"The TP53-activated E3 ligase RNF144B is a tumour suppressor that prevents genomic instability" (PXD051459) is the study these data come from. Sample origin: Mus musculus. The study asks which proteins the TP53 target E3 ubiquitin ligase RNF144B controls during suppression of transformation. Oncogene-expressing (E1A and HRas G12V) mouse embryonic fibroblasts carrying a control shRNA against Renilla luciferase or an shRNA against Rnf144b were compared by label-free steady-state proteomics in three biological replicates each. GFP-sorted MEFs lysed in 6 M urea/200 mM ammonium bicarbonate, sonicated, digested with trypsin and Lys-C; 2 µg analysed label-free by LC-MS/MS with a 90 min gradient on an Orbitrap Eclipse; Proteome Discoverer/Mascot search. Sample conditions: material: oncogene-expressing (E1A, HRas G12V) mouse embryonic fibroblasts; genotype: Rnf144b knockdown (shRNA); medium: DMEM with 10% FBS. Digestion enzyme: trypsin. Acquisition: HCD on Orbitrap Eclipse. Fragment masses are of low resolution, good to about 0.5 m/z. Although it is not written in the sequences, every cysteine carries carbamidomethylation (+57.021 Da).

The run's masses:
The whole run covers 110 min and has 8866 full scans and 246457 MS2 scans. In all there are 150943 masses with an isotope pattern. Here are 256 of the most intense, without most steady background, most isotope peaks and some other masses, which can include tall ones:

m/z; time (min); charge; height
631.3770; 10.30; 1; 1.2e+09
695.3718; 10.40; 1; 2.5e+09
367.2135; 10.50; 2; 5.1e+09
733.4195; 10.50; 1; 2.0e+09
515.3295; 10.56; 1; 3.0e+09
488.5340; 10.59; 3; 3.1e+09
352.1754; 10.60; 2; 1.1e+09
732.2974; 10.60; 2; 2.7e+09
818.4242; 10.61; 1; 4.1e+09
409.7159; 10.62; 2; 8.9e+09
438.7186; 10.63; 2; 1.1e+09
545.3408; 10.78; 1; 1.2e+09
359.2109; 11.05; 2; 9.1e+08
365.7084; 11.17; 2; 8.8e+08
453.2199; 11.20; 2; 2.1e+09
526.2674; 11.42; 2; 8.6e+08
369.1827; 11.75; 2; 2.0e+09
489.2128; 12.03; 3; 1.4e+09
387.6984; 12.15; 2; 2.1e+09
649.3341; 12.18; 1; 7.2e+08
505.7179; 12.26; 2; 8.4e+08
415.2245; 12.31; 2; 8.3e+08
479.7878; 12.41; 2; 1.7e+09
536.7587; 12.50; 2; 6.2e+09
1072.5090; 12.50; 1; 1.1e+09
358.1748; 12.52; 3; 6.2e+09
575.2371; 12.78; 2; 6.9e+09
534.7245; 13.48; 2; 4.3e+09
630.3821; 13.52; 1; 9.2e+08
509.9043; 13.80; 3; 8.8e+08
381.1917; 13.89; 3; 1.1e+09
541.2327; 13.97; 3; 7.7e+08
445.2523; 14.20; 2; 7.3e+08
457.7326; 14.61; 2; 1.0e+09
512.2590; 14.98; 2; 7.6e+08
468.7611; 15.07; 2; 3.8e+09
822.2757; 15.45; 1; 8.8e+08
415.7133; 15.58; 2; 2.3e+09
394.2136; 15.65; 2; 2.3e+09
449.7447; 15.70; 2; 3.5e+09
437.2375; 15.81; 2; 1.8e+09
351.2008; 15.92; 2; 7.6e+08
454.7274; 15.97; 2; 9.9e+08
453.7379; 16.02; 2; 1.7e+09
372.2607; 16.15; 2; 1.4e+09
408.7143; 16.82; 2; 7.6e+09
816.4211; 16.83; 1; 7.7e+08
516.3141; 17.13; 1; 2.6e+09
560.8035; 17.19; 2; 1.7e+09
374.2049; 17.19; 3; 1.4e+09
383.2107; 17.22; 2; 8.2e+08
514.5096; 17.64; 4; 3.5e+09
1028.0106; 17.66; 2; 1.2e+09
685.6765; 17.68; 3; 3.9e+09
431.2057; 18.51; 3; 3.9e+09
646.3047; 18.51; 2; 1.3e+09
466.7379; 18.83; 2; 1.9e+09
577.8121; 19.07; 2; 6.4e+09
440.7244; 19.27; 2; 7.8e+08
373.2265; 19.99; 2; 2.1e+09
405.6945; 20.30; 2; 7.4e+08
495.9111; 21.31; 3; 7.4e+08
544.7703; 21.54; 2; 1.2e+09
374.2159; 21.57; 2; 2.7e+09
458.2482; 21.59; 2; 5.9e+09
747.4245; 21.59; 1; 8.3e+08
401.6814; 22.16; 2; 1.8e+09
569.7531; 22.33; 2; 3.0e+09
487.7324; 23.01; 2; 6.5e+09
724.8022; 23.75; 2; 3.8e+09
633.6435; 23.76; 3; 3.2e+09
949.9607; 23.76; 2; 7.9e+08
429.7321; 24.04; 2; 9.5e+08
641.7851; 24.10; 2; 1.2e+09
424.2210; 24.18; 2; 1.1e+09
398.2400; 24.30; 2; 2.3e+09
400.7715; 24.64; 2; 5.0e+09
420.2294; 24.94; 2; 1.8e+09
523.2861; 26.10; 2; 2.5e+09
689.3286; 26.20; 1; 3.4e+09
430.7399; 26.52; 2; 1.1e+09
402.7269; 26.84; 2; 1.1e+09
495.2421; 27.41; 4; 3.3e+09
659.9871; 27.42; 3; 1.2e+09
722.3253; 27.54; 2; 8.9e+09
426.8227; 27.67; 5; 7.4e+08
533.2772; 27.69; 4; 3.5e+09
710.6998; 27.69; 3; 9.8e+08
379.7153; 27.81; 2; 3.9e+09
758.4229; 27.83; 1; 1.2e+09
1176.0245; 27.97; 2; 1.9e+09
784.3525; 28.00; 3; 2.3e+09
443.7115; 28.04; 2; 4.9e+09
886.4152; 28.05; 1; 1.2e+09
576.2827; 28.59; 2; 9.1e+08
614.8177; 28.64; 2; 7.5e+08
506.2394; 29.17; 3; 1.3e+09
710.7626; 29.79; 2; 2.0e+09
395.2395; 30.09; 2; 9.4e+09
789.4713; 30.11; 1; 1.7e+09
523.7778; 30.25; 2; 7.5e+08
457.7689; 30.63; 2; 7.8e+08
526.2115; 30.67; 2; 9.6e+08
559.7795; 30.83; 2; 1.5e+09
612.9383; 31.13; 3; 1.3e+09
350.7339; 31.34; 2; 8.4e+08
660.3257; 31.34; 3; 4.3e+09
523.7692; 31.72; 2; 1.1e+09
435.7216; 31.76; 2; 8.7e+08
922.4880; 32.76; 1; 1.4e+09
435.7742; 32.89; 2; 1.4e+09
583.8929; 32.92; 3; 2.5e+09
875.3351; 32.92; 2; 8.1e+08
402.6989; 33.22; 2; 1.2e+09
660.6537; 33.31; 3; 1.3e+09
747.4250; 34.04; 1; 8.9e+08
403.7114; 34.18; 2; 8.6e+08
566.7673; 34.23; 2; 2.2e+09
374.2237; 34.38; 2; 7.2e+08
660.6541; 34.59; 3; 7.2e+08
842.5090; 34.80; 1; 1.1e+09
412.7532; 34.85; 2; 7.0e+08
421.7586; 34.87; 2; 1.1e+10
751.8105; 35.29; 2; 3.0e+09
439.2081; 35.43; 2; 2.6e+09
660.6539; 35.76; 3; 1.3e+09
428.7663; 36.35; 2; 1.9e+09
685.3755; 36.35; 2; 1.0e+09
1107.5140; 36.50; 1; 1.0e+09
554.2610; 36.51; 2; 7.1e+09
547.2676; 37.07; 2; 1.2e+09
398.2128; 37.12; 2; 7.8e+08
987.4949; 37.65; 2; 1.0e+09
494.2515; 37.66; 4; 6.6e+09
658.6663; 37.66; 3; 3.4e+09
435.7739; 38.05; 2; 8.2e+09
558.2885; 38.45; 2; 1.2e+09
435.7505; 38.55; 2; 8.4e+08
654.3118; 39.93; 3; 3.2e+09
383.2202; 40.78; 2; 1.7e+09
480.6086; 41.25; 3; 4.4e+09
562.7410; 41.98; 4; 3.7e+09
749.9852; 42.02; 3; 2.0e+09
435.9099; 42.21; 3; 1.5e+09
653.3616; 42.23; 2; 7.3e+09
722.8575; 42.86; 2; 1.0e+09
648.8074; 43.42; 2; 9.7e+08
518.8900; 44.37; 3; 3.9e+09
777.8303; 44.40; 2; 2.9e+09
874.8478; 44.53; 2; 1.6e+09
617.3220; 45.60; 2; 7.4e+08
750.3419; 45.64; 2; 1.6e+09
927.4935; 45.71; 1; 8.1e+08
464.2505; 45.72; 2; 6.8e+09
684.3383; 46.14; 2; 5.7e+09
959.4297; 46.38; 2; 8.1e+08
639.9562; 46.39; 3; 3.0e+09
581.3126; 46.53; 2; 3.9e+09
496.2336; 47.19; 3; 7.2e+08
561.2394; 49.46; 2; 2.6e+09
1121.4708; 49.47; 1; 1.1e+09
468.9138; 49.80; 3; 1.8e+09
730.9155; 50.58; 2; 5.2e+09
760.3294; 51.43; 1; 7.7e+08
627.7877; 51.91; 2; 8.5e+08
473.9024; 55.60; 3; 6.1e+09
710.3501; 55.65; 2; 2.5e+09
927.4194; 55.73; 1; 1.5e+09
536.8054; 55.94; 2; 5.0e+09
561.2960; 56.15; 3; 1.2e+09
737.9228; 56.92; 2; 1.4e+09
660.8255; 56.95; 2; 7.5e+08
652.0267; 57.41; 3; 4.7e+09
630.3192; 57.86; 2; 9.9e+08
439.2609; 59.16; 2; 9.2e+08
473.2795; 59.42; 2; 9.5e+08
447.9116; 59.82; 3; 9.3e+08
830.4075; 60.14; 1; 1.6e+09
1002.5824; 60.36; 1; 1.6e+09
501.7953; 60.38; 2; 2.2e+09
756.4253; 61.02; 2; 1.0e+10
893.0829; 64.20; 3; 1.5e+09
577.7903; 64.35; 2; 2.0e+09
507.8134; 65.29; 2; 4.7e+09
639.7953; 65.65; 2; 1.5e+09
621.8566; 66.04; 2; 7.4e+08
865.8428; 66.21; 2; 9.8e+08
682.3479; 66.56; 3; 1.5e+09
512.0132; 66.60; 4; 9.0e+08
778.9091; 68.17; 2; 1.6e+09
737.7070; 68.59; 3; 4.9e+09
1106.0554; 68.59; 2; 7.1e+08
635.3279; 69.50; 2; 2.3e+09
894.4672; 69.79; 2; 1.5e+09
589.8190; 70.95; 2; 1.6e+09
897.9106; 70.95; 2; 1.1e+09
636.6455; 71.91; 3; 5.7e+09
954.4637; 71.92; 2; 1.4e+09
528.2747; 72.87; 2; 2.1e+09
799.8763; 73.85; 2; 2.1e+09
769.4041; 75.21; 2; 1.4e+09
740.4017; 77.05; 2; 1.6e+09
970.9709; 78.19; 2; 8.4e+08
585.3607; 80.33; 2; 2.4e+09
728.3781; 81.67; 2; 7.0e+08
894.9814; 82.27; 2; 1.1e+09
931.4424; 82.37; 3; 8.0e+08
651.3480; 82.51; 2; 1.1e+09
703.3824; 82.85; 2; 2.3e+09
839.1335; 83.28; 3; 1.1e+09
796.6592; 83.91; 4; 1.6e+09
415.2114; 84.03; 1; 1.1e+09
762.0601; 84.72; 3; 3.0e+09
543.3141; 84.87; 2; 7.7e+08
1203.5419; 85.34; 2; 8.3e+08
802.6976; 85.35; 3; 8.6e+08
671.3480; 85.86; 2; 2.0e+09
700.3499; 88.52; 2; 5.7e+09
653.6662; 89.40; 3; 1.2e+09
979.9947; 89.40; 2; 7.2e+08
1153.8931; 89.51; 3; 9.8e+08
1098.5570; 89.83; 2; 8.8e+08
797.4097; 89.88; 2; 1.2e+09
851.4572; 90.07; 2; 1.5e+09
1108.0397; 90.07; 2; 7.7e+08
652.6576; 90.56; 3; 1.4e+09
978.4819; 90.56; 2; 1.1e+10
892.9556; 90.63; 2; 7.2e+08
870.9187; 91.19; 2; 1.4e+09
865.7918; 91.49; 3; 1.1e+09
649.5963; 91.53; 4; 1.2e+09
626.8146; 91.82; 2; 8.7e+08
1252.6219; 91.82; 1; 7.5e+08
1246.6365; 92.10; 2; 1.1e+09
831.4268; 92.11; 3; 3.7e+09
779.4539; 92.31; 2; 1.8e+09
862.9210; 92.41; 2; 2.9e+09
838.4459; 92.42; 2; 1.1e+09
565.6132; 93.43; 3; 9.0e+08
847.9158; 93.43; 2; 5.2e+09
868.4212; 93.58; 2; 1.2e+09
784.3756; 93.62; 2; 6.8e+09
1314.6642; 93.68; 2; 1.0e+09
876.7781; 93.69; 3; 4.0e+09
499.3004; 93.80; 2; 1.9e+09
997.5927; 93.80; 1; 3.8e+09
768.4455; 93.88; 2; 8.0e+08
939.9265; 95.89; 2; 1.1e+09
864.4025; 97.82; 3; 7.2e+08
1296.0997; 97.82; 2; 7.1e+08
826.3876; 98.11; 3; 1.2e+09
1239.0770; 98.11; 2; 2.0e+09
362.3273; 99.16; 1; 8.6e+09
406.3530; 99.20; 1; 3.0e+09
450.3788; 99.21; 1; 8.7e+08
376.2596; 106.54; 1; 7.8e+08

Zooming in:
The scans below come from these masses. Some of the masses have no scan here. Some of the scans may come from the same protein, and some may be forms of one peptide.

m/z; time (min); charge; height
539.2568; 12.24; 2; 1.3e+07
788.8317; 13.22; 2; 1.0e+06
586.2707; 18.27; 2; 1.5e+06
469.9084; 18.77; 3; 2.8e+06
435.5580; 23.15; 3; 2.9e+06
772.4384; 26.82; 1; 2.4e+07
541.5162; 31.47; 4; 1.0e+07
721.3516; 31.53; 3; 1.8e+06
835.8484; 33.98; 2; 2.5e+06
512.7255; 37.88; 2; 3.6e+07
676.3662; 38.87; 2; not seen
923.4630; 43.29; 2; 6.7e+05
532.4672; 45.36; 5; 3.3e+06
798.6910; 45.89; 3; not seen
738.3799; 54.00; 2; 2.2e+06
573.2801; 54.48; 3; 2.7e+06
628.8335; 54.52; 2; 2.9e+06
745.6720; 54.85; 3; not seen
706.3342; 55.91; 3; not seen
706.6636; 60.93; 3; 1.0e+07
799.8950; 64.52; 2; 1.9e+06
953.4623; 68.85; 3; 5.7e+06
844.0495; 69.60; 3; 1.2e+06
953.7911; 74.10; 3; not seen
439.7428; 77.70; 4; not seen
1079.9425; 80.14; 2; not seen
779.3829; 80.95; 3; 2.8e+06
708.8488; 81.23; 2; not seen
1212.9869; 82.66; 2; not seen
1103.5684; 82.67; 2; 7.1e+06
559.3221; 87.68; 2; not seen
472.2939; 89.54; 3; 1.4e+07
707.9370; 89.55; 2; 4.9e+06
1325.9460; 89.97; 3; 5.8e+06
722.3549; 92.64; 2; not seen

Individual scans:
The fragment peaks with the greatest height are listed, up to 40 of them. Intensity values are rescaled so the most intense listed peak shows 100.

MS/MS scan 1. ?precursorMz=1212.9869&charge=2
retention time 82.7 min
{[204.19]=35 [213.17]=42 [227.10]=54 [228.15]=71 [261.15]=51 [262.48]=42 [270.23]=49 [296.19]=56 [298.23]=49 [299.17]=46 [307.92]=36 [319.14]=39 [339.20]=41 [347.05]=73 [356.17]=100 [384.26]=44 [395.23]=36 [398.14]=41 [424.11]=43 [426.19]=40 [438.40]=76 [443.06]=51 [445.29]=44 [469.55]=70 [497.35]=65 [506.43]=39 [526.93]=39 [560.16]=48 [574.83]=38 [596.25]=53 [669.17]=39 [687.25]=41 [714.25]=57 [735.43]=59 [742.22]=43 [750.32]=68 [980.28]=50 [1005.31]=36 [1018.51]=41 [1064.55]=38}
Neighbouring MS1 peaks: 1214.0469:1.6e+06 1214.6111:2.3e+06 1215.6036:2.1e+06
Matched peaks: 228.15 (b3); 750.32 (y6); 497.35 (b6); 980.28 (y8); 384.26 (b5)
Shortlist:
  GGLVGLVDYPDDDEDDDEDEDK | 90%

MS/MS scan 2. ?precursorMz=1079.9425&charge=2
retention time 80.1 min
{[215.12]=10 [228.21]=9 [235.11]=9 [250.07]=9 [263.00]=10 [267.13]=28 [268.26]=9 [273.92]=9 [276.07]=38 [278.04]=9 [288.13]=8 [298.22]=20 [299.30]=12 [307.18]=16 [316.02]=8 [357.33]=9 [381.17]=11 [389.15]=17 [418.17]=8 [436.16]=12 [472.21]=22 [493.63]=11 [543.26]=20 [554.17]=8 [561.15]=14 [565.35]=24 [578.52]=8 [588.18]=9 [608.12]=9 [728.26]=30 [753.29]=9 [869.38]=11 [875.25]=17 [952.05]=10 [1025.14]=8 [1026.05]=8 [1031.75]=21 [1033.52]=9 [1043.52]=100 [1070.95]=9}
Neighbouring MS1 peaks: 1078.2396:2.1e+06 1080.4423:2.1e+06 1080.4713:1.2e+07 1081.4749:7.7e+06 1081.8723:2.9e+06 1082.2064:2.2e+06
Matched peaks: 1043.52 (y8); 276.07 (b2); 728.26 (y5); 565.35 (y4); 472.21 (b4-H2O); 543.26 (b5-H2O); 875.25 (y6); 389.15 (b3); 307.18 (y2); 561.15 (b5); 436.16 (y3); 869.38 (b7-H2O); 1070.95 (parent-H2O 2+); 418.17 (y3-H2O)
Shortlist:
  DCLTAYYNDPAFYEECK | 99%

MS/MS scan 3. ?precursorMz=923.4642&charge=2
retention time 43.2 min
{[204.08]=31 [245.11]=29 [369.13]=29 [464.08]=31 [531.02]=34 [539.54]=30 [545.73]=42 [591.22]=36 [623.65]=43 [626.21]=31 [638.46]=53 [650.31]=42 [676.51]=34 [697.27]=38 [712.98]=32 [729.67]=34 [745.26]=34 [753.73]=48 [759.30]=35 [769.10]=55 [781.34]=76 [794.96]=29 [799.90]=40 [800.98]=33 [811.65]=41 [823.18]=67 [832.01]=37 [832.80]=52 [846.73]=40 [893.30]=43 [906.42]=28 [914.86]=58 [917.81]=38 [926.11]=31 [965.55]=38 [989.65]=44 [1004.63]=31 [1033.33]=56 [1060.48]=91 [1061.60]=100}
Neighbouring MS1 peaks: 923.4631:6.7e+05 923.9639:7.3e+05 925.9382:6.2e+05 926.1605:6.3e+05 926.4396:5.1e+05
Matched peaks: 1060.48 (y9); 914.86 (parent-H2O 2+); 989.65 (y8); 697.27 (b8-H2O); 759.30 (y6 or y14 2+); 531.02 (y9 2+); 626.21 (b7-H2O)
Shortlist:
  ALGSEGEAAATEVDLERK | 60%

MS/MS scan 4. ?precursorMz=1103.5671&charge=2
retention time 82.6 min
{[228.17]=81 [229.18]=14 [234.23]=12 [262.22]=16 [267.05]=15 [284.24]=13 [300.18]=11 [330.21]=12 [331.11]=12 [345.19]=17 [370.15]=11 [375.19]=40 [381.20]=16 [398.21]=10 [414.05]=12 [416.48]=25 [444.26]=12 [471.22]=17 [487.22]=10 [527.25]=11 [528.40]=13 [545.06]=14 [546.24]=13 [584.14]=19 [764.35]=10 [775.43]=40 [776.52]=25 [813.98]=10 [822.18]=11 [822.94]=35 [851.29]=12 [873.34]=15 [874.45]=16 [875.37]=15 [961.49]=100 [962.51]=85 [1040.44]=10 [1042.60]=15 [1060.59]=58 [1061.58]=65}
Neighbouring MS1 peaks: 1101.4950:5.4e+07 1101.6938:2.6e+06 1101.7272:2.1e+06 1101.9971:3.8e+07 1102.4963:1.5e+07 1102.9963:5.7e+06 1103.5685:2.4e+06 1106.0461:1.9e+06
Matched peaks: 961.49 (y9); 228.17 (b2); 1060.59 (y10); 375.19 (b3); 775.43 (y7); 776.52 (y7 iso1); 345.19 (y3); 874.45 (y8); 1042.60 (y10-H2O); 444.26 (b4-H2O); 487.22 (y5); 398.21 (y4-H2O)
Shortlist:
  LNFSTPASTNIVSVCQAAGLR | 99%

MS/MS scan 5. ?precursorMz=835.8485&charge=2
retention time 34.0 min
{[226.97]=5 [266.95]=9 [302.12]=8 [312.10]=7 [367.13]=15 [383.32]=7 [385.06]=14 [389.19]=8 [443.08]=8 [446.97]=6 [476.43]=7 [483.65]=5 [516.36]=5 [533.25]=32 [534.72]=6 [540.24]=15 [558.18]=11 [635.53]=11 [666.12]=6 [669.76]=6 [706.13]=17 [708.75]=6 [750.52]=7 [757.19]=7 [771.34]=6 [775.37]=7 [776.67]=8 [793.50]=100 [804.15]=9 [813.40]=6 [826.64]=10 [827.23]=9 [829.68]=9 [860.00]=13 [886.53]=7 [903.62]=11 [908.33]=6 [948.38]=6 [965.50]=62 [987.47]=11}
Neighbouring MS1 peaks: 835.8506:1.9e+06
Matched peaks: 793.50 (y8); 965.50 (y10); 533.25 (y6); 706.13 (b8); 558.18 (b7-NH3); 826.64 (parent-H2O 2+); 389.19 (y4); 302.12 (a5); 443.08 (b6-H2O); 476.43 (y5); 312.10 (b5-H2O); 775.37 (y8-H2O); 750.52 (y15 2+); 908.33 (y9); 948.38 (y10-NH3); 516.36 (y6-NH3)
Shortlist:
  GGGGTMNMGDPYGSGGQK | 90%

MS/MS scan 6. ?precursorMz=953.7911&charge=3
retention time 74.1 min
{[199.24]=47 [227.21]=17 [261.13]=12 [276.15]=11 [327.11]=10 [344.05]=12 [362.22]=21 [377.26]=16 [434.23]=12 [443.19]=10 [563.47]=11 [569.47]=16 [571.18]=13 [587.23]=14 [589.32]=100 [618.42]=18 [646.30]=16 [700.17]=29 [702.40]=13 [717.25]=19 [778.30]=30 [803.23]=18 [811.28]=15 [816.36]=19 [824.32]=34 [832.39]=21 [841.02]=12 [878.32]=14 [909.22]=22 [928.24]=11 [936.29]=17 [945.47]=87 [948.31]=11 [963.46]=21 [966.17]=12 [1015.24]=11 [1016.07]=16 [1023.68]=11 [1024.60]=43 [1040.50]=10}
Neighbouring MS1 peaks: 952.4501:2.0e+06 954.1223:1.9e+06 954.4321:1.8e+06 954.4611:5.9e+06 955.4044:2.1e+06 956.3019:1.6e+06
Matched peaks: 199.24 (a2); 778.30 (y7); 700.17 (b6); 909.22 (y16 2+); 227.21 (b2); 878.32 (b15 2+ or y23 3+); 571.18 (b5); 434.23 (y4); 928.24 (b8); 276.15 (y2); 327.11 (a3)
Shortlist:
  LIQSEEIN(+0.98)DTHIQTMDLVSQETGEK | 75%
  LIQSEEINDTHIQ(+0.98)TMDLVSQETGEK | 5%
Too few site-determining ions to place the modification firmly.

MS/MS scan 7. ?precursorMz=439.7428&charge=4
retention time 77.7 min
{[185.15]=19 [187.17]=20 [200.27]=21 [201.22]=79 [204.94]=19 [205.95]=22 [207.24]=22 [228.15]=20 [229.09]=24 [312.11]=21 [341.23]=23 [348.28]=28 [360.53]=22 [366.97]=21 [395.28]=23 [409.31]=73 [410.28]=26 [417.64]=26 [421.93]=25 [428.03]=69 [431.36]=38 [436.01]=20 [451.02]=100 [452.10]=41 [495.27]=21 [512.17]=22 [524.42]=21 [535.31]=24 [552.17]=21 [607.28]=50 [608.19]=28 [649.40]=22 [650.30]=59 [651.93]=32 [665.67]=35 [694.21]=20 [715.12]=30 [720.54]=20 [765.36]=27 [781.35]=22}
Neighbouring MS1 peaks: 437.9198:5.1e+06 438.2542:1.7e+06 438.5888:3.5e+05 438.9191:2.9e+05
Matched peaks: 409.31 (y3); 665.67 (y12 2+); 715.12 (y13 2+); 410.28 (y3 iso1); 395.28 (y7 2+); 312.11 (y2); 495.27 (y9 2+); 524.42 (y4 or b5-NH3); 552.17 (y10 2+); 187.17 (a2)
Shortlist:
  VDIVNLLLSHGADPHR | 99%

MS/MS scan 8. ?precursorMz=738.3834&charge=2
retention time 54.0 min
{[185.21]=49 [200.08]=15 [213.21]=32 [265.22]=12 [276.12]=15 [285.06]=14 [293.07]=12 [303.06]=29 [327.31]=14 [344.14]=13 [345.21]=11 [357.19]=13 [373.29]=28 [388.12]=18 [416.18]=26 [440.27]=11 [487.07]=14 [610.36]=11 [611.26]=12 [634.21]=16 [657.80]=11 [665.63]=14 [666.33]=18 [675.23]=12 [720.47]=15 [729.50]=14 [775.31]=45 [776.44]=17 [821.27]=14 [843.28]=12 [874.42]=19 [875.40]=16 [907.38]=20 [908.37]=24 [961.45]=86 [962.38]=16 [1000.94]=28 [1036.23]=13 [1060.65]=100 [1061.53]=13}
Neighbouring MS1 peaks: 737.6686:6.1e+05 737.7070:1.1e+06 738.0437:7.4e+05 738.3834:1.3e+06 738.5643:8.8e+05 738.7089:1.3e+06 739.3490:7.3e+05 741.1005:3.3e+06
Compared with scan 4, this peptide measures about 730.37 Da lighter. Recurring here: that scan's y3, y7, y8, y9 and y10.
Matched peaks: 1060.65 (y10); 961.45 (y9); 775.31 (y7); 303.06 (b3); 416.18 (b4 or y4); 874.42 (y8); 388.12 (y7 2+ or a4); 776.44 (y7 iso1); 962.38 (y9 iso1); 729.50 (parent-H2O 2+); 285.06 (b3-H2O); 1061.53 (y10 iso1); 843.28 (b8-H2O); 345.21 (y3)
Shortlist:
  STNIVSVCQAAGLR | 99%

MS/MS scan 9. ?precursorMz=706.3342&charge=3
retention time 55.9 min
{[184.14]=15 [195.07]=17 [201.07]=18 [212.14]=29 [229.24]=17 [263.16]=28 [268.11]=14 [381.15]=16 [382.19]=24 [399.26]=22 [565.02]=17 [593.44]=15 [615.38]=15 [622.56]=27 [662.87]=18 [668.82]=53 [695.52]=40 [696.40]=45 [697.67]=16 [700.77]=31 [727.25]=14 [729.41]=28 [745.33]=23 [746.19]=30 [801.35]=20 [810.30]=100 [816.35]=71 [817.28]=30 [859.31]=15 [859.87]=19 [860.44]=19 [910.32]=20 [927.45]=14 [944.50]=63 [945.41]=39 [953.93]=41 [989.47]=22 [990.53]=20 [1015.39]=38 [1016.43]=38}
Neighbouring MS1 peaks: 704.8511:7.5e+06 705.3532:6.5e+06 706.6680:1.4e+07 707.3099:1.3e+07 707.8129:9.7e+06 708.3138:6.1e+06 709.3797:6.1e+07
Matched peaks: 810.30 (y14 2+); 816.35 (y7); 944.50 (y8); 953.93 (y17 2+); 945.41 (y8 iso1); 1015.39 (y9); 817.28 (y7 iso1); 212.14 (b2); 729.41 (y6); 622.56 (y11 2+); 382.19 (b4-H2O or y3-NH3); 745.33 (y13 2+); 399.26 (y3); 989.47 (b9); 910.32 (y16 2+); 195.07 (b2-NH3); 565.02 (y10 2+); 381.15 (y3-H2O); 184.14 (a2); 859.31 (y15 2+); 615.38 (y5); 727.25 (b7); 927.45 (y8-NH3)
Shortlist:
  NPSTVEVFDLAQSNSEHSR | 99%

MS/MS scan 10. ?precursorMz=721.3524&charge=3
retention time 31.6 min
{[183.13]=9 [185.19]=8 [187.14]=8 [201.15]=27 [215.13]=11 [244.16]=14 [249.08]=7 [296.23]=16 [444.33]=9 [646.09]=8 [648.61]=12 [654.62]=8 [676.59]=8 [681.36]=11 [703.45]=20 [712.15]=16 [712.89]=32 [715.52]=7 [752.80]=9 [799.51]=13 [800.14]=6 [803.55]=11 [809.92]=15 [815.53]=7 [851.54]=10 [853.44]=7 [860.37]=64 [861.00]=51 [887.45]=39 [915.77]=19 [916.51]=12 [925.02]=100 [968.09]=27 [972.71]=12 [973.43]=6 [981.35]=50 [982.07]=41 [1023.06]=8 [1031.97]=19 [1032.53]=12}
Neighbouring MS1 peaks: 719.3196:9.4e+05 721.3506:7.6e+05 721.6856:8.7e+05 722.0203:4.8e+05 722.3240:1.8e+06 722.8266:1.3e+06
Matched peaks: 925.02 (y15 2+); 860.37 (y14 2+); 981.35 (y16 2+); 887.45 (y7); 201.15 (b2); 1031.97 (y17 2+); 296.23 (b3-H2O); 809.92 (y13 2+); 244.16 (y2-NH3); 972.71 (y16-H2O 2+); 851.54 (y14-H2O 2+); 183.13 (b2-H2O); 752.80 (y12 2+); 444.33 (y7 2+); 1023.06 (y17-H2O 2+); 654.62 (y16 3+); 715.52 (parent-H2O 3+)
Shortlist:
  VTLETNTDCLKPEEDRNK | 90%

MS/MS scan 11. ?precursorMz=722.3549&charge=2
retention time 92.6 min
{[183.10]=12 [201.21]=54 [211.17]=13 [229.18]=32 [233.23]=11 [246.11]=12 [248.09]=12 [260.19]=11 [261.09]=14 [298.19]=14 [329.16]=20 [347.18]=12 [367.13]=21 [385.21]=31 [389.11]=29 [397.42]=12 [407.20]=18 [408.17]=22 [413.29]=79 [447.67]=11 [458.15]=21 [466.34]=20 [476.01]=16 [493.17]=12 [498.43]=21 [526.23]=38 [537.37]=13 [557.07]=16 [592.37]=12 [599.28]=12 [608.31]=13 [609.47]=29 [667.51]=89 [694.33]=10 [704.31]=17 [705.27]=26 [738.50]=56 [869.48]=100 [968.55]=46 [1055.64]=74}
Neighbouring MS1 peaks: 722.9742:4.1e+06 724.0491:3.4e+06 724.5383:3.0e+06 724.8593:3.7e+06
Matched peaks: 869.48 (y7); 667.51 (y5); 1055.64 (y9); 738.50 (y6); 201.21 (a2); 968.55 (y8); 229.18 (b2); 389.11 (b3); 458.15 (b4-H2O); 407.20 (y3); 557.07 (b5-H2O); 476.01 (b4); 608.31 (y10 2+); 211.17 (b2-H2O); 260.19 (y2)
Shortlist:
  DLCSVMAPYFLK | 99%

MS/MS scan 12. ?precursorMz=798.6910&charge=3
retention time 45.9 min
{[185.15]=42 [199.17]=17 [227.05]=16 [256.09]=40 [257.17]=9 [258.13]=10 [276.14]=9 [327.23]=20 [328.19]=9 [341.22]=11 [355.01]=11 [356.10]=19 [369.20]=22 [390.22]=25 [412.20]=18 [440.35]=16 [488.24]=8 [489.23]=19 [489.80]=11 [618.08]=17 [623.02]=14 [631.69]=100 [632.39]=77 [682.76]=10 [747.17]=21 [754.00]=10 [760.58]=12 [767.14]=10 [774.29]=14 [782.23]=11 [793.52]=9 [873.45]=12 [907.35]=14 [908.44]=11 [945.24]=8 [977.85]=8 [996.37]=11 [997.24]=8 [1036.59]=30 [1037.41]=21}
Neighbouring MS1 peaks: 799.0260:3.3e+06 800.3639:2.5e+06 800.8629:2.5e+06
Matched peaks: 631.69 (y10 2+); 185.15 (b2); 256.09 (b3); 1036.59 (y8); 390.22 (y3); 369.20 (b4); 1037.41 (y8 iso1); 747.17 (y6); 489.23 (y4); 618.08 (y5); 440.35 (b5); 907.35 (y7); 341.22 (a4); 682.76 (y11 2+); 258.13 (y2-H2O); 276.14 (y2); 977.85 (y17 2+)
Shortlist:
  ALALASSENSSTPEECEEVNEK | 99%

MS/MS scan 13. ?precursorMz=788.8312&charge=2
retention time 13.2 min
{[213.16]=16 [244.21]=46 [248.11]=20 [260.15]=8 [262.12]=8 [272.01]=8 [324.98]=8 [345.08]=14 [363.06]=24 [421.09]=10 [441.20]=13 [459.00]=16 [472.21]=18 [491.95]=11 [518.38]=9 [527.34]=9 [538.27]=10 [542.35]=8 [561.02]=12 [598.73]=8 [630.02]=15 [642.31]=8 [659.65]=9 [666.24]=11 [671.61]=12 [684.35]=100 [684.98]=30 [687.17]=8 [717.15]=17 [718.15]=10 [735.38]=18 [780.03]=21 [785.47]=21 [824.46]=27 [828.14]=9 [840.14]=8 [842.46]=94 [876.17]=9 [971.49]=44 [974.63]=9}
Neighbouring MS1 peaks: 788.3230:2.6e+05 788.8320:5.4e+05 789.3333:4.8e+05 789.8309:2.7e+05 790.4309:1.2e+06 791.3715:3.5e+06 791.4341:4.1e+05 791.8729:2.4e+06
Matched peaks: 684.35 (y6); 842.46 (y8); 244.21 (y2); 971.49 (y9); 824.46 (y8-H2O); 363.06 (b3); 785.47 (y7); 780.03 (parent-H2O 2+); 248.11 (b2); 735.38 (b6); 717.15 (b6-H2O); 345.08 (b3-H2O); 441.20 (y4-H2O)
Shortlist:
  SCDENEGTPQNTPK | 99%

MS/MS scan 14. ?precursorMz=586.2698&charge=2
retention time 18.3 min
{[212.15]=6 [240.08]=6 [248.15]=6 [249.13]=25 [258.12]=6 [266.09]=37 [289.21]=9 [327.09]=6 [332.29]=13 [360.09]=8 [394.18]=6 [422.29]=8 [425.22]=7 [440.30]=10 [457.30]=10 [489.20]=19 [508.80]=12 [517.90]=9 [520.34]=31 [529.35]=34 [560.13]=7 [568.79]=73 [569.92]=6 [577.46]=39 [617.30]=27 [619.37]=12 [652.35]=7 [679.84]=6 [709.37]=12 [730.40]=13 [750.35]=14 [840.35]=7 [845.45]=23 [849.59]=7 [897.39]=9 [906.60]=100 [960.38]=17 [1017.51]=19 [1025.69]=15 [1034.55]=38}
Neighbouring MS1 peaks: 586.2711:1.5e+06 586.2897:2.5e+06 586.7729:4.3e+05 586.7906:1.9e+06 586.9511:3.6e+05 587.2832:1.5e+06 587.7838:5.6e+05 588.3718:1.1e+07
Matched peaks: 577.46 (parent-H2O 2+); 529.35 (y9 2+); 520.34 (y9-H2O 2+); 617.30 (y5); 845.45 (y7); 489.20 (y4); 960.38 (y8); 730.40 (y6); 289.21 (y2); 360.09 (y3); 425.22 (b4-NH3); 212.15 (b2); 327.09 (b3)
Shortlist:
  NPDDLQEANR | 99%

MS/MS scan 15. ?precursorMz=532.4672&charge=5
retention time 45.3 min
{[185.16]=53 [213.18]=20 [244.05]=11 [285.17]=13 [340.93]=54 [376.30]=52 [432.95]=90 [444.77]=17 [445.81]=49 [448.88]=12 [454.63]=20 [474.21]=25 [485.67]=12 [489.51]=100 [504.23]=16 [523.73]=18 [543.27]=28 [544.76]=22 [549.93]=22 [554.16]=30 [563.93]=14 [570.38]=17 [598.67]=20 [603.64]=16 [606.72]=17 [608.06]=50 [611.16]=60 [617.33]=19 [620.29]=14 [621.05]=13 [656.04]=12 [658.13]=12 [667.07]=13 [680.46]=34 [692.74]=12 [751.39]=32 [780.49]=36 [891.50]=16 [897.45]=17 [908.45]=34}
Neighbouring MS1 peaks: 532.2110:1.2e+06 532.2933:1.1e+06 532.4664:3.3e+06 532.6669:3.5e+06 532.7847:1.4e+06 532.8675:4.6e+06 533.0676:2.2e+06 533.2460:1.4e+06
Matched peaks: 489.51 (y8 2+); 432.95 (y7 2+); 340.93 (y5 2+); 185.16 (a2); 376.30 (y6 2+); 680.46 (y5); 751.39 (y6); 543.27 (y4); 474.21 (y12 3+); 213.18 (b2); 598.67 (y15 3+); 897.45 (y15 2+); 563.93 (b9 2+); 620.29 (b10 2+); 656.04 (b11 2+)
Shortlist:
  VLQVECHPYLAQNELIAHCHAR | 99%

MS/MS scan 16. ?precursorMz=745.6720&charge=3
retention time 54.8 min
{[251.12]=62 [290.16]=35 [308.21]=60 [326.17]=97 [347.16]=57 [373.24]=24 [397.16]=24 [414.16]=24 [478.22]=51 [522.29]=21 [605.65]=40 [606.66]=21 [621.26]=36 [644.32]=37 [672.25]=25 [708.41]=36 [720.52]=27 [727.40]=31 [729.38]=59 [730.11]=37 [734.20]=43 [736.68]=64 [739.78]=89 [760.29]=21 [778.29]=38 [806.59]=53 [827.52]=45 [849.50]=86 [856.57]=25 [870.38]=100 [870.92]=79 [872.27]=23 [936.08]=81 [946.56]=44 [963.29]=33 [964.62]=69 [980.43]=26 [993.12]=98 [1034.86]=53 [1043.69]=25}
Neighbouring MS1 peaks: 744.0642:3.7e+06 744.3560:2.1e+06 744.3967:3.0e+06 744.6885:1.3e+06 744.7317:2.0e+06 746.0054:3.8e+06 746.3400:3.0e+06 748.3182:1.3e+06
Matched peaks: 870.38 (b16 2+); 993.12 (b19 2+); 326.17 (b3); 739.78 (parent-H2O 3+); 849.50 (b8); 936.08 (b17 2+); 964.62 (b18 2+); 251.12 (y2); 308.21 (y3); 729.38 (b13 2+); 806.59 (b15 2+); 778.29 (y8); 621.26 (b6); 720.52 (b13-H2O 2+); 980.43 (b9); 672.25 (b12 2+); 1043.69 (b20 2+); 522.29 (b5); 760.29 (y8-H2O)
Shortlist:
  TSHPVVIDMPEHNPGQMGGTM | 99%

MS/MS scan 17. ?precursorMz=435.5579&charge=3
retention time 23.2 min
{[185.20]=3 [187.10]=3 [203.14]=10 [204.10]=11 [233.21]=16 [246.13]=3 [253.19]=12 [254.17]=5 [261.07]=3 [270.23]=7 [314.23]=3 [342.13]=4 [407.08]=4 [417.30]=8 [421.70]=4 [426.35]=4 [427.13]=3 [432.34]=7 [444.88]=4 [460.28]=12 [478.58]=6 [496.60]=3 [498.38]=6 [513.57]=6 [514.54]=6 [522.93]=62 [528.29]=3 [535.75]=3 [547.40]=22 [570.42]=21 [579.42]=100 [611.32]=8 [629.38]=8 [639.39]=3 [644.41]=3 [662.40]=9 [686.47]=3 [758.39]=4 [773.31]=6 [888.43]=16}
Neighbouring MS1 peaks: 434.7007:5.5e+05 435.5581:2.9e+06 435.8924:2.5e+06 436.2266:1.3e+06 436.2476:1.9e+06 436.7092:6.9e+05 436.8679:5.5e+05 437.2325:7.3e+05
Matched peaks: 579.42 (y10 2+); 522.93 (y9 2+); 547.40 (y5); 570.42 (y10-H2O 2+); 888.43 (y8); 233.21 (a2); 460.28 (y4); 203.14 (y2); 662.40 (y6); 417.30 (b3); 758.39 (b6); 444.88 (y8 2+); 261.07 (b2); 185.20 (y2-H2O)
Shortlist:
  FLRPEDSTRPS | 99%

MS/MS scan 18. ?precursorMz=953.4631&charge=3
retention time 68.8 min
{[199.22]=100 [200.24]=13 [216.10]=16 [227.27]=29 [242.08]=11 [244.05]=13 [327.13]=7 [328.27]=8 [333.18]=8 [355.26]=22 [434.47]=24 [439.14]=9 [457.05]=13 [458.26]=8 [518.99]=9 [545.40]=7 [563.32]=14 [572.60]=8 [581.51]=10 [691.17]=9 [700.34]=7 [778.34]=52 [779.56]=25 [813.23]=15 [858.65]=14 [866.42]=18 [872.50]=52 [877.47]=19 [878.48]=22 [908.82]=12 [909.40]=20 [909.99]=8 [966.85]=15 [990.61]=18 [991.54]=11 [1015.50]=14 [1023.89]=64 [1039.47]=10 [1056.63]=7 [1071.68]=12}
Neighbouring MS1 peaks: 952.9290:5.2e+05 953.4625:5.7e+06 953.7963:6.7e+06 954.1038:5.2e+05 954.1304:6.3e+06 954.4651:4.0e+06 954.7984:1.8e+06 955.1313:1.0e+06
Matched peaks: 199.22 (a2); 1023.89 (y18 2+); 778.34 (y7); 872.50 (y23-H2O 3+ or y23-NH3 3+); 227.27 (b2); 434.47 (y4); 355.26 (b3); 878.48 (y23 3+); 877.47 (y8); 990.61 (y9); 966.85 (y17 2+); 858.65 (y15 2+); 563.32 (y5); 908.82 (y16 2+); 691.17 (y6); 333.18 (y3); 545.40 (y5-H2O); 700.34 (b6); 327.13 (a3)
Shortlist:
  LIQSEEINDTHIQTMDLVSQETGEK | 99%

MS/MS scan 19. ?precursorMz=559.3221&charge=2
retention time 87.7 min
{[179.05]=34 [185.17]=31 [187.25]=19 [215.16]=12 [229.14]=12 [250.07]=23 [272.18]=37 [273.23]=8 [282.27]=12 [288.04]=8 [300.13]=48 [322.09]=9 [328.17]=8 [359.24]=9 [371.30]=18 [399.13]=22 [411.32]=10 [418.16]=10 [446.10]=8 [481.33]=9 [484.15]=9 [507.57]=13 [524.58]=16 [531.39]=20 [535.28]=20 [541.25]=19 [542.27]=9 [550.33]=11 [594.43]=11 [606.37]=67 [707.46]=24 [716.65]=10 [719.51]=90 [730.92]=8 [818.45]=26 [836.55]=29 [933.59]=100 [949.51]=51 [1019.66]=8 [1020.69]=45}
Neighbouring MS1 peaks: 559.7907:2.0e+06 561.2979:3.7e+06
Matched peaks: 933.59 (y8); 719.51 (y6); 606.37 (y5); 300.13 (b3); 272.18 (a3); 185.17 (b2); 818.45 (y7); 399.13 (b4); 535.28 (y4); 371.30 (a4); 282.27 (b3-H2O); 550.33 (parent-H2O 2+); 322.09 (y2)
Shortlist:
  ALDVLANVFR | 99%

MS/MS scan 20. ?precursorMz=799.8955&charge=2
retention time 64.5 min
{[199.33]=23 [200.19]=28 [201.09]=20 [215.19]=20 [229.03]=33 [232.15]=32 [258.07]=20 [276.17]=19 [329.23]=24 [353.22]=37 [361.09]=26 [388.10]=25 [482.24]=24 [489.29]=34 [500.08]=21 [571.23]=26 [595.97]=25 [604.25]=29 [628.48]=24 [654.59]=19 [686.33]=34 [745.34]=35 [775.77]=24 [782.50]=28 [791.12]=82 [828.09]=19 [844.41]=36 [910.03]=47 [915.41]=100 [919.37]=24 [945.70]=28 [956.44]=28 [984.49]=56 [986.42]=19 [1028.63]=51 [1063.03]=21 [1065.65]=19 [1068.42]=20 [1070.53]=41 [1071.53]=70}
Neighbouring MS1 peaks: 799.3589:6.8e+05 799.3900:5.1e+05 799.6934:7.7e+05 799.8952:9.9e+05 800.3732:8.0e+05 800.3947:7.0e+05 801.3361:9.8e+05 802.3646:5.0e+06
Matched peaks: 915.41 (y9); 791.12 (parent-H2O 2+); 1028.63 (y10); 353.22 (b3-H2O); 844.41 (y8); 745.34 (y7); 489.29 (y4); 571.23 (b5); 388.10 (y3); 482.24 (b4-H2O); 215.19 (a2)
Shortlist:
  EIQEAIAVANATTMH | 99%

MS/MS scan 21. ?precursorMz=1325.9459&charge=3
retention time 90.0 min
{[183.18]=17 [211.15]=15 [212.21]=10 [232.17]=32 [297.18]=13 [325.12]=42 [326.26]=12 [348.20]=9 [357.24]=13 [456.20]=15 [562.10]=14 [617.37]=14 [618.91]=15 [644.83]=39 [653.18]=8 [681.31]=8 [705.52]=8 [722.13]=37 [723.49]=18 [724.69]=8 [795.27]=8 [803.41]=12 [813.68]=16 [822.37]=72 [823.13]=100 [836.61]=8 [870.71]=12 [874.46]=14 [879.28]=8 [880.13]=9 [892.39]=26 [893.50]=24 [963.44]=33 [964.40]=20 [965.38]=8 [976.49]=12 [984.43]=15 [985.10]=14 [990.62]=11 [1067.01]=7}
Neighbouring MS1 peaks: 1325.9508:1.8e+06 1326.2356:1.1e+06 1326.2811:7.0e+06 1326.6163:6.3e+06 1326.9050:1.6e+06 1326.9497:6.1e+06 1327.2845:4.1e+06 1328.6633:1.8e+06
Matched peaks: 822.37 (y17 2+); 722.13 (y6); 963.44 (y9); 232.17 (y2); 892.39 (y8); 964.40 (y9 iso1); 984.43 (y20 2+); 562.10 (y5); 874.46 (b8); 617.37 (b6); 803.41 (b7); 879.28 (y18 2+); 795.27 (b15 2+)
Shortlist:
  GLVPLHWADDDGNPTEQYPLNPN(+0.98)GSPGGIAGICSQDGR | 75%
  GLVPLHWADDDGNPTEQYPLN(+0.98)PNGSPGGIAGICSQDGR | 5%
Too few site-determining ions to place the modification firmly.

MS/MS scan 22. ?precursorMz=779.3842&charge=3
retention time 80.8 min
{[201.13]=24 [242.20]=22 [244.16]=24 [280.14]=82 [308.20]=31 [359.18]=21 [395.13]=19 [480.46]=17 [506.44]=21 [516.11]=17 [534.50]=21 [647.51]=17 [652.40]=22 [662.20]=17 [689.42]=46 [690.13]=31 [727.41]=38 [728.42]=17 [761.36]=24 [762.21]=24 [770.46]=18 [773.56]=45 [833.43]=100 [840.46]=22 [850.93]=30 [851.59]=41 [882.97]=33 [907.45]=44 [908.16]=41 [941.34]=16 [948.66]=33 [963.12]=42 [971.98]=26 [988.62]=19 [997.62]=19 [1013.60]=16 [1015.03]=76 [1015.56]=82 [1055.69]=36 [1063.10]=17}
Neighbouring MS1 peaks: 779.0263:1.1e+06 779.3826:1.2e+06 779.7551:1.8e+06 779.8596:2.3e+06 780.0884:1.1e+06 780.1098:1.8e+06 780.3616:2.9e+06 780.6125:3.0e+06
Matched peaks: 280.14 (a2); 1015.03 (y18 2+); 689.42 (y12 2+); 773.56 (parent-H2O 3+); 907.45 (y16 2+); 727.41 (y6); 308.20 (b2); 850.93 (y15 2+); 971.98 (y17 2+); 840.46 (y7); 395.13 (b3); 728.42 (y6 iso1); 480.46 (b8 2+); 941.34 (b8-H2O)
Shortlist:
  CFSQLGEHPPDLDLPENLVR | 90%

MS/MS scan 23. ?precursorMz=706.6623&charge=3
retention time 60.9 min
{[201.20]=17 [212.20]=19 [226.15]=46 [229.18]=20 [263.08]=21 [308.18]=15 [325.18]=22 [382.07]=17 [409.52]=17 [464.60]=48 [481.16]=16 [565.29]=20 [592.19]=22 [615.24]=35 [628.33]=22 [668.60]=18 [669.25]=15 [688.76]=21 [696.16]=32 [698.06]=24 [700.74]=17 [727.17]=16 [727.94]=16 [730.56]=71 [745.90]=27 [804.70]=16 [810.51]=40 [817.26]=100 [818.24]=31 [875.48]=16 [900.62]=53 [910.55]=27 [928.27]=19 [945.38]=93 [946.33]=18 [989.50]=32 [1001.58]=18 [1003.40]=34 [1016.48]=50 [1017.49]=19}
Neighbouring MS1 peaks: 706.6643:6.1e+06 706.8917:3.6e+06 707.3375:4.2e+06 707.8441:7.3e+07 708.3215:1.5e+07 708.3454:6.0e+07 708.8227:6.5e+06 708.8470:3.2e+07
Against scan 9, this peptide measures about 0.98 Da heavier. Recurring here: that scan's b2, b9, y5, y10 2+, y14 2+ and y16 2+.
Matched peaks: 817.26 (y7); 945.38 (y8); 730.56 (y6); 1016.48 (y9); 464.60 (y12 3+); 810.51 (y14 2+); 615.24 (y5); 989.50 (b9); 696.16 (y12 2+); 818.24 (y7 iso1); 910.55 (y16 2+); 745.90 (y13 2+); 628.33 (b6); 565.29 (y10 2+); 1017.49 (y9 iso1); 212.20 (b2); 946.33 (y8 iso1); 382.07 (b4-H2O or y3-NH3); 700.74 (parent-H2O 3+); 481.16 (b5-H2O); 308.18 (y5 2+)
Shortlist:
  NPSTVEVFDLAQSN(+0.98)SEHSR | 90%

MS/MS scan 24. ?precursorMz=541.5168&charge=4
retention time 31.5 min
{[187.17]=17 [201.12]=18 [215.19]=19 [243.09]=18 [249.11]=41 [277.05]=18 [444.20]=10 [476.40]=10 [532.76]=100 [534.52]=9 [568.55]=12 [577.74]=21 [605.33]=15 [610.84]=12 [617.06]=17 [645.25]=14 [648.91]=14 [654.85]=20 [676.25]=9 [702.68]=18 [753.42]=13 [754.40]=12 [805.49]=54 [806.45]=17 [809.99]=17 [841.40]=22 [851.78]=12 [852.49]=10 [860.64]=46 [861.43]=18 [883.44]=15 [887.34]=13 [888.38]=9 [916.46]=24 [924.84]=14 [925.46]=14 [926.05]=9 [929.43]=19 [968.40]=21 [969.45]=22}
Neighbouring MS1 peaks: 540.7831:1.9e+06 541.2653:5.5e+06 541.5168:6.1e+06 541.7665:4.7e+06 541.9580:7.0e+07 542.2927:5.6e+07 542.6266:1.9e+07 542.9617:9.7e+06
Matched peaks: 860.64 (y14 2+); 654.85 (y16 3+); 702.68 (y11 2+); 201.12 (b2); 243.09 (y2-H2O); 617.06 (y15 3+); 809.99 (y13 2+); 645.25 (y10 2+); 924.84 (y15 2+); 887.34 (y7); 444.20 (y7 2+); 888.38 (y7 iso1)
Shortlist:
  VTLETNTDCLKPEEDRNK via the M+1 peak | 90%

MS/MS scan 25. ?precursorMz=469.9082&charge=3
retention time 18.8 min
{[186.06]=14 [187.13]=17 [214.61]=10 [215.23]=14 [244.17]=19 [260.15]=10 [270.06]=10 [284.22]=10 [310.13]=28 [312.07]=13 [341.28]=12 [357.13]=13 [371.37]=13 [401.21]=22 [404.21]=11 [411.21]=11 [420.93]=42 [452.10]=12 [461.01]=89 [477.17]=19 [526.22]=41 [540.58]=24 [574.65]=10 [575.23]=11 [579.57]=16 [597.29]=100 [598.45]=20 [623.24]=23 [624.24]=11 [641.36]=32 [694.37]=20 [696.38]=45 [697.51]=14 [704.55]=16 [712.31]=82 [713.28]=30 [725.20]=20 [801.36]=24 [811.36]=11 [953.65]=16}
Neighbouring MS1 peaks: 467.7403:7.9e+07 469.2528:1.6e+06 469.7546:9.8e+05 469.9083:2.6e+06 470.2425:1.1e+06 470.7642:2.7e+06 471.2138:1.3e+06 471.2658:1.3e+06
Matched peaks: 597.29 (y5); 712.31 (b7); 696.38 (y6); 526.22 (y4); 641.36 (b6); 713.28 (b7 iso1); 310.13 (y2); 694.37 (b7-H2O); 598.45 (y5 iso1); 697.51 (y6 iso1); 411.21 (b4); 811.36 (b8)
Shortlist:
  KPNAETAVASEYK | 99%

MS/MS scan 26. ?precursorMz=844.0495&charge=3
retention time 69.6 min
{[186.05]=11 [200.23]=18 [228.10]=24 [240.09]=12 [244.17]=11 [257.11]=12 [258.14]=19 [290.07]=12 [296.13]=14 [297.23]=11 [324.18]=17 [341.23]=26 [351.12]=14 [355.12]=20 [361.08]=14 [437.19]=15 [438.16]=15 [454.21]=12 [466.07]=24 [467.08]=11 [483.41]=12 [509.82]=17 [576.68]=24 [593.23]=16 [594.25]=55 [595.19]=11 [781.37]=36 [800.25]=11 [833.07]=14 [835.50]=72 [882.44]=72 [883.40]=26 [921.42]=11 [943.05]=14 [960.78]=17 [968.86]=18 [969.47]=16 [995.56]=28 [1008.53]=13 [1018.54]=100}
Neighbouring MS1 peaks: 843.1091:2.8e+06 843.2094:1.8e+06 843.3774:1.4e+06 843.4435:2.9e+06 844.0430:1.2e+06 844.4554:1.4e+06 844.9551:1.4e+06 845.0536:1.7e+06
Matched peaks: 835.50 (y15 2+); 882.44 (y8); 594.25 (b5); 781.37 (y7); 995.56 (y9); 883.40 (y8 iso1); 466.07 (b4); 258.14 (y2-H2O); 968.86 (y18 2+); 593.23 (y5); 438.16 (a4); 595.19 (b5 iso1)
Shortlist:
  (-17.03)-QPEQQPAVCEAEGQLTSTSETTR | 90%

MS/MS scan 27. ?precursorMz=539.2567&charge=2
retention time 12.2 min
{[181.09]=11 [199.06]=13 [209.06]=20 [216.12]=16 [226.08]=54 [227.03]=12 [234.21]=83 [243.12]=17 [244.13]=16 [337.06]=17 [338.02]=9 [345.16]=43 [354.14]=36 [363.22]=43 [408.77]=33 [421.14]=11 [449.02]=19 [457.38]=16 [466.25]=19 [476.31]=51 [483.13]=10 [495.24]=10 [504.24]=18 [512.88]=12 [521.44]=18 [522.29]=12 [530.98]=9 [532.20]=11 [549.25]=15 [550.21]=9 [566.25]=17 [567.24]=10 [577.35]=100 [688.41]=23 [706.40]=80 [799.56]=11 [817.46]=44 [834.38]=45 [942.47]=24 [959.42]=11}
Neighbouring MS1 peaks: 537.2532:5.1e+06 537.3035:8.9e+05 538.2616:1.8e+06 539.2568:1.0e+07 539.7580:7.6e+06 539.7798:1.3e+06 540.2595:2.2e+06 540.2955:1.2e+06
Matched peaks: 577.35 (y5); 234.21 (y2); 706.40 (y6); 226.08 (b2-H2O); 476.31 (y4); 834.38 (y7); 817.46 (y7-NH3); 363.22 (y3); 354.14 (b3-H2O); 688.41 (y6-H2O); 244.13 (b2); 216.12 (a2 or y2-H2O); 483.13 (b4-H2O)
Shortlist:
  ENQETLESK | 99%

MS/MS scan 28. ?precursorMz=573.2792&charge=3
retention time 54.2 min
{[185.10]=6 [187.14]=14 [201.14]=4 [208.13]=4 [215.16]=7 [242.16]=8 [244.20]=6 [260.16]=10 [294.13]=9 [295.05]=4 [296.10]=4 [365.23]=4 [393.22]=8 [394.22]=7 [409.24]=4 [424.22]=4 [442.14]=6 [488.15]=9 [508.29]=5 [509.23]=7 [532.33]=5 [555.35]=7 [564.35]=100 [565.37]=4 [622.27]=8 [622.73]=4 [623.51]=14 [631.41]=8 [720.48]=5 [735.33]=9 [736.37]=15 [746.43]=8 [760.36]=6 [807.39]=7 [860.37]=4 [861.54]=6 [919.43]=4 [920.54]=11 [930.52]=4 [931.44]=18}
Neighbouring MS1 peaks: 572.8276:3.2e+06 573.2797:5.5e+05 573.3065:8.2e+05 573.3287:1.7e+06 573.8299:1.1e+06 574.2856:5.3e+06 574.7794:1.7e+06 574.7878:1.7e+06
Matched peaks: 631.41 (y5); 242.16 (b3); 861.54 (y7); 760.36 (y6); 185.10 (b2); 532.33 (y4)
Shortlist:
  ALGSEGEAAATEVDLER | 90%

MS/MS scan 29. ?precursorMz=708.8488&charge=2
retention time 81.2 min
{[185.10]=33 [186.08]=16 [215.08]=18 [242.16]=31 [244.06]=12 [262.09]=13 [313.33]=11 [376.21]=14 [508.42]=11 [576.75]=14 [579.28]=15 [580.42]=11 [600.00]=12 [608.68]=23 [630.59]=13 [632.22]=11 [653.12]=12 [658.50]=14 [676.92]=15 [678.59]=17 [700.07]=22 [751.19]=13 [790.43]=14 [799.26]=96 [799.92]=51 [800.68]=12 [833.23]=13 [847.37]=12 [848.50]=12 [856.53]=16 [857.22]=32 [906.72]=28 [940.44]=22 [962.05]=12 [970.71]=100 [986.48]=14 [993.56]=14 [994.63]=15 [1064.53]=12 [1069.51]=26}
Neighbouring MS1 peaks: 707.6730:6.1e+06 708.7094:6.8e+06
Matched peaks: 678.59 (y6); 579.28 (y5); 262.09 (y2); 244.06 (y2-H2O); 508.42 (y4)
Shortlist:
  TVM(+15.99)ENFVAFVDK via the M+1 peak | 75%

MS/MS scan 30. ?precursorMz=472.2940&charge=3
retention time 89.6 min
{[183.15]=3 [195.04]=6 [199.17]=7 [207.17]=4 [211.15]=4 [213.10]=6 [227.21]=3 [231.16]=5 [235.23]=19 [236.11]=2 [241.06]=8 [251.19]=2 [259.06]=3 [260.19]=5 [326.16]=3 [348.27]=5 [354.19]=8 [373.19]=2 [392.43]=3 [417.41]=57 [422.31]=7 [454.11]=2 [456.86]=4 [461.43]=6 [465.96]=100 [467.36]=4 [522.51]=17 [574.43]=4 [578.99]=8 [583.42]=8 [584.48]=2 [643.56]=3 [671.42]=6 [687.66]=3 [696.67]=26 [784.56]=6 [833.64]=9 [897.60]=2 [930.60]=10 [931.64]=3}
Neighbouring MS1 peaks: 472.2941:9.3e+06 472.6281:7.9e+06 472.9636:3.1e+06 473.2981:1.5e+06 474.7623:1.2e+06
Matched peaks: 465.96 (y8 2+); 417.41 (y7 2+); 696.67 (y6); 522.51 (y9 2+); 930.60 (y8); 833.64 (y7); 354.19 (b3-H2O); 241.06 (b2-H2O); 583.42 (y5); 260.19 (y2); 231.16 (a2); 931.64 (y8 iso1); 259.06 (b2); 643.56 (y11 2+); 373.19 (y3); 584.48 (y5 iso1)
Shortlist:
  EELLPHLLPLLK | 99%

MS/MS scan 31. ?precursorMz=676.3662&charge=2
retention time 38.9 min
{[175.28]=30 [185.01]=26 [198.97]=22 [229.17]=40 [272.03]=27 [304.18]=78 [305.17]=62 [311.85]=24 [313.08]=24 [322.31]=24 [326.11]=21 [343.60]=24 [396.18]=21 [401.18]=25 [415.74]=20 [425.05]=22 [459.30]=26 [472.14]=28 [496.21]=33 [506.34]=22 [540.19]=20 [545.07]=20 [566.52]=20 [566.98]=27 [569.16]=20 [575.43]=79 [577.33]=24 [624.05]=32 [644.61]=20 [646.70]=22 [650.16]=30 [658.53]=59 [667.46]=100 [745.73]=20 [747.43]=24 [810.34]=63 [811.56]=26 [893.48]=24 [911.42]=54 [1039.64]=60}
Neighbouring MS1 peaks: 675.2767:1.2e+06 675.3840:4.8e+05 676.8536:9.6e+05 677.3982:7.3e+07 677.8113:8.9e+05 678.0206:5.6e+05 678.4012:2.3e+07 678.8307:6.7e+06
Matched peaks: 667.46 (parent-H2O 2+); 810.34 (y6); 1039.64 (y8); 911.42 (y7); 496.21 (y4); 624.05 (y5); 175.28 (y1); 185.01 (b2); 311.85 (y2); 893.48 (y7-H2O); 425.05 (y3)
Shortlist:
  ALQQTWQALHR | 99%

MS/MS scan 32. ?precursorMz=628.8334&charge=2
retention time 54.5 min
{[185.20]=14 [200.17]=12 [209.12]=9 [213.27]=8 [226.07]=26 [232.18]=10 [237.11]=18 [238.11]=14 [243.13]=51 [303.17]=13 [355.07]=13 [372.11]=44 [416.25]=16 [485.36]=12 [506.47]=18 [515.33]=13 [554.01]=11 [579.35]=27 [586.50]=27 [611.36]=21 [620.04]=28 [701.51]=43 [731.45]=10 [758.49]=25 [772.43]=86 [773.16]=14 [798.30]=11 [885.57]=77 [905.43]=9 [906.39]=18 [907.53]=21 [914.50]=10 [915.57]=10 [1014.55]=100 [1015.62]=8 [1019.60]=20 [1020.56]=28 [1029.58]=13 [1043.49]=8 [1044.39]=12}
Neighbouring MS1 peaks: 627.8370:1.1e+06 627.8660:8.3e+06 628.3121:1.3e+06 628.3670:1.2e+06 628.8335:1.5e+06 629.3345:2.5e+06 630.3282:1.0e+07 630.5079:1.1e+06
Matched peaks: 1014.55 (y10); 772.43 (y8); 885.57 (y9); 243.13 (b2); 372.11 (b3); 701.51 (y7); 620.04 (parent-H2O 2+); 586.50 (y6); 226.07 (b2-NH3); 416.25 (y4); 355.07 (b3-NH3); 303.17 (y3); 515.33 (y5); 485.36 (b4); 232.18 (y2); 1015.62 (y10 iso1)
Shortlist:
  NQELADAVLAGR | 99%

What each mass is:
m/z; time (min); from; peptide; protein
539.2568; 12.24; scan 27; ENQETLESK; Slk
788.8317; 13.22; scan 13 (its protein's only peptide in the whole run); SCDENEGTPQNTPK; Tceal8 (rests on one peptide)
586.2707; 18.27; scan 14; NPDDLQEANR; Gga3
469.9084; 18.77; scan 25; KPNAETAVASEYK; Wapl
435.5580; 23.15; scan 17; FLRPEDSTRPS; Pfas
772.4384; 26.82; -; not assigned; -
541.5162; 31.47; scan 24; VTLETNTDCLKPEEDRNK via the M+1 peak; Slk
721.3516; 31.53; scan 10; VTLETNTDCLKPEEDRNK; Slk
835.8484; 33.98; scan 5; GGGGTMNMGDPYGSGGQK; Sfpq
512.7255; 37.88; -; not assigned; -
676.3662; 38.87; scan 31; ALQQTWQALHR; Pmf1
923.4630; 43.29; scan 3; ALGSEGEAAATEVDLERK (uncertain); Slk, if the peptide is right
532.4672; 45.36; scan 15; VLQVECHPYLAQNELIAHCHAR; Akr1a1
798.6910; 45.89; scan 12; ALALASSENSSTPEECEEVNEK; Nop56
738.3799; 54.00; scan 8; STNIVSVCQAAGLR; Pfas
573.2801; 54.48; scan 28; ALGSEGEAAATEVDLER; Slk
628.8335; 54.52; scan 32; NQELADAVLAGR; Pmf1
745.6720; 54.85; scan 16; TSHPVVIDMPEHNPGQMGGTM; Ctps1
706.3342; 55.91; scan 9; NPSTVEVFDLAQSNSEHSR; Pfas
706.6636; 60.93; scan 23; NPSTVEVFDLAQSN(+0.98)SEHSR; Pfas
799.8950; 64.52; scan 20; EIQEAIAVANATTMH; Qrich1
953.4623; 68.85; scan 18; LIQSEEINDTHIQTMDLVSQETGEK; Slk
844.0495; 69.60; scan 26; (-17.03)-QPEQQPAVCEAEGQLTSTSETTR; Slk
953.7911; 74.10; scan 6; LIQSEEIN(+0.98)DTHIQTMDLVSQETGEK (site uncertain); Slk
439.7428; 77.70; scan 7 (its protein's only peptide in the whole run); VDIVNLLLSHGADPHR; Rnasel (rests on one peptide)
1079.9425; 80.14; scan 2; DCLTAYYNDPAFYEECK; Cmc1
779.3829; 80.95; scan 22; CFSQLGEHPPDLDLPENLVR; Pfas
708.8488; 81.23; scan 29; TVM(+15.99)ENFVAFVDK via the M+1 peak (uncertain); ALB of Bos taurus, a contaminant, if the peptide is right
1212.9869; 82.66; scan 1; GGLVGLVDYPDDDEDDDEDEDK; Ppp4r3a
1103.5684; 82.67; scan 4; LNFSTPASTNIVSVCQAAGLR; Pfas
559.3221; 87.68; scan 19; ALDVLANVFR; Tnpo2
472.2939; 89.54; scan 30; EELLPHLLPLLK; Tnpo2
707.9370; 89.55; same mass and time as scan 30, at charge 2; EELLPHLLPLLK; Tnpo2
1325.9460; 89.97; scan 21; GLVPLHWADDDGNPTEQYPLNPN(+0.98)GSPGGIAGICSQDGR (uncertain); Pfas, if the peptide is right
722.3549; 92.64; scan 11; DLCSVMAPYFLK; Pmf1

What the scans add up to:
- Scans 4, 8, 9, 17, 22 and 23: 5 peptides of Phosphoribosylformylglycinamidine synthase (Pfas, Q5SUR0). These scans cover residues 94-114, 213-231, 283-293 and 870-889 of its 1337 residues. Scan 21 may belong here too.
- Scans 6, 10, 18, 24, 26, 27 and 28: 5 peptides of STE20-like serine/threonine-protein kinase (Slk, O54988). These scans cover residues 454-505, 606-628 and 663-679 of its 1233 residues. Scan 3 may belong here too.
- Scans 11, 31 and 32: 3 peptides of Polyamine-modulated factor 1 (Pmf1, Q9CPV5). These scans cover residues 129-140, 156-167 and 179-189 of its 202 residues.
- Scans 19 and 30: 2 peptides of Transportin-2 (Tnpo2, Q99LG2). These scans cover residues 379-400 of its 887 residues.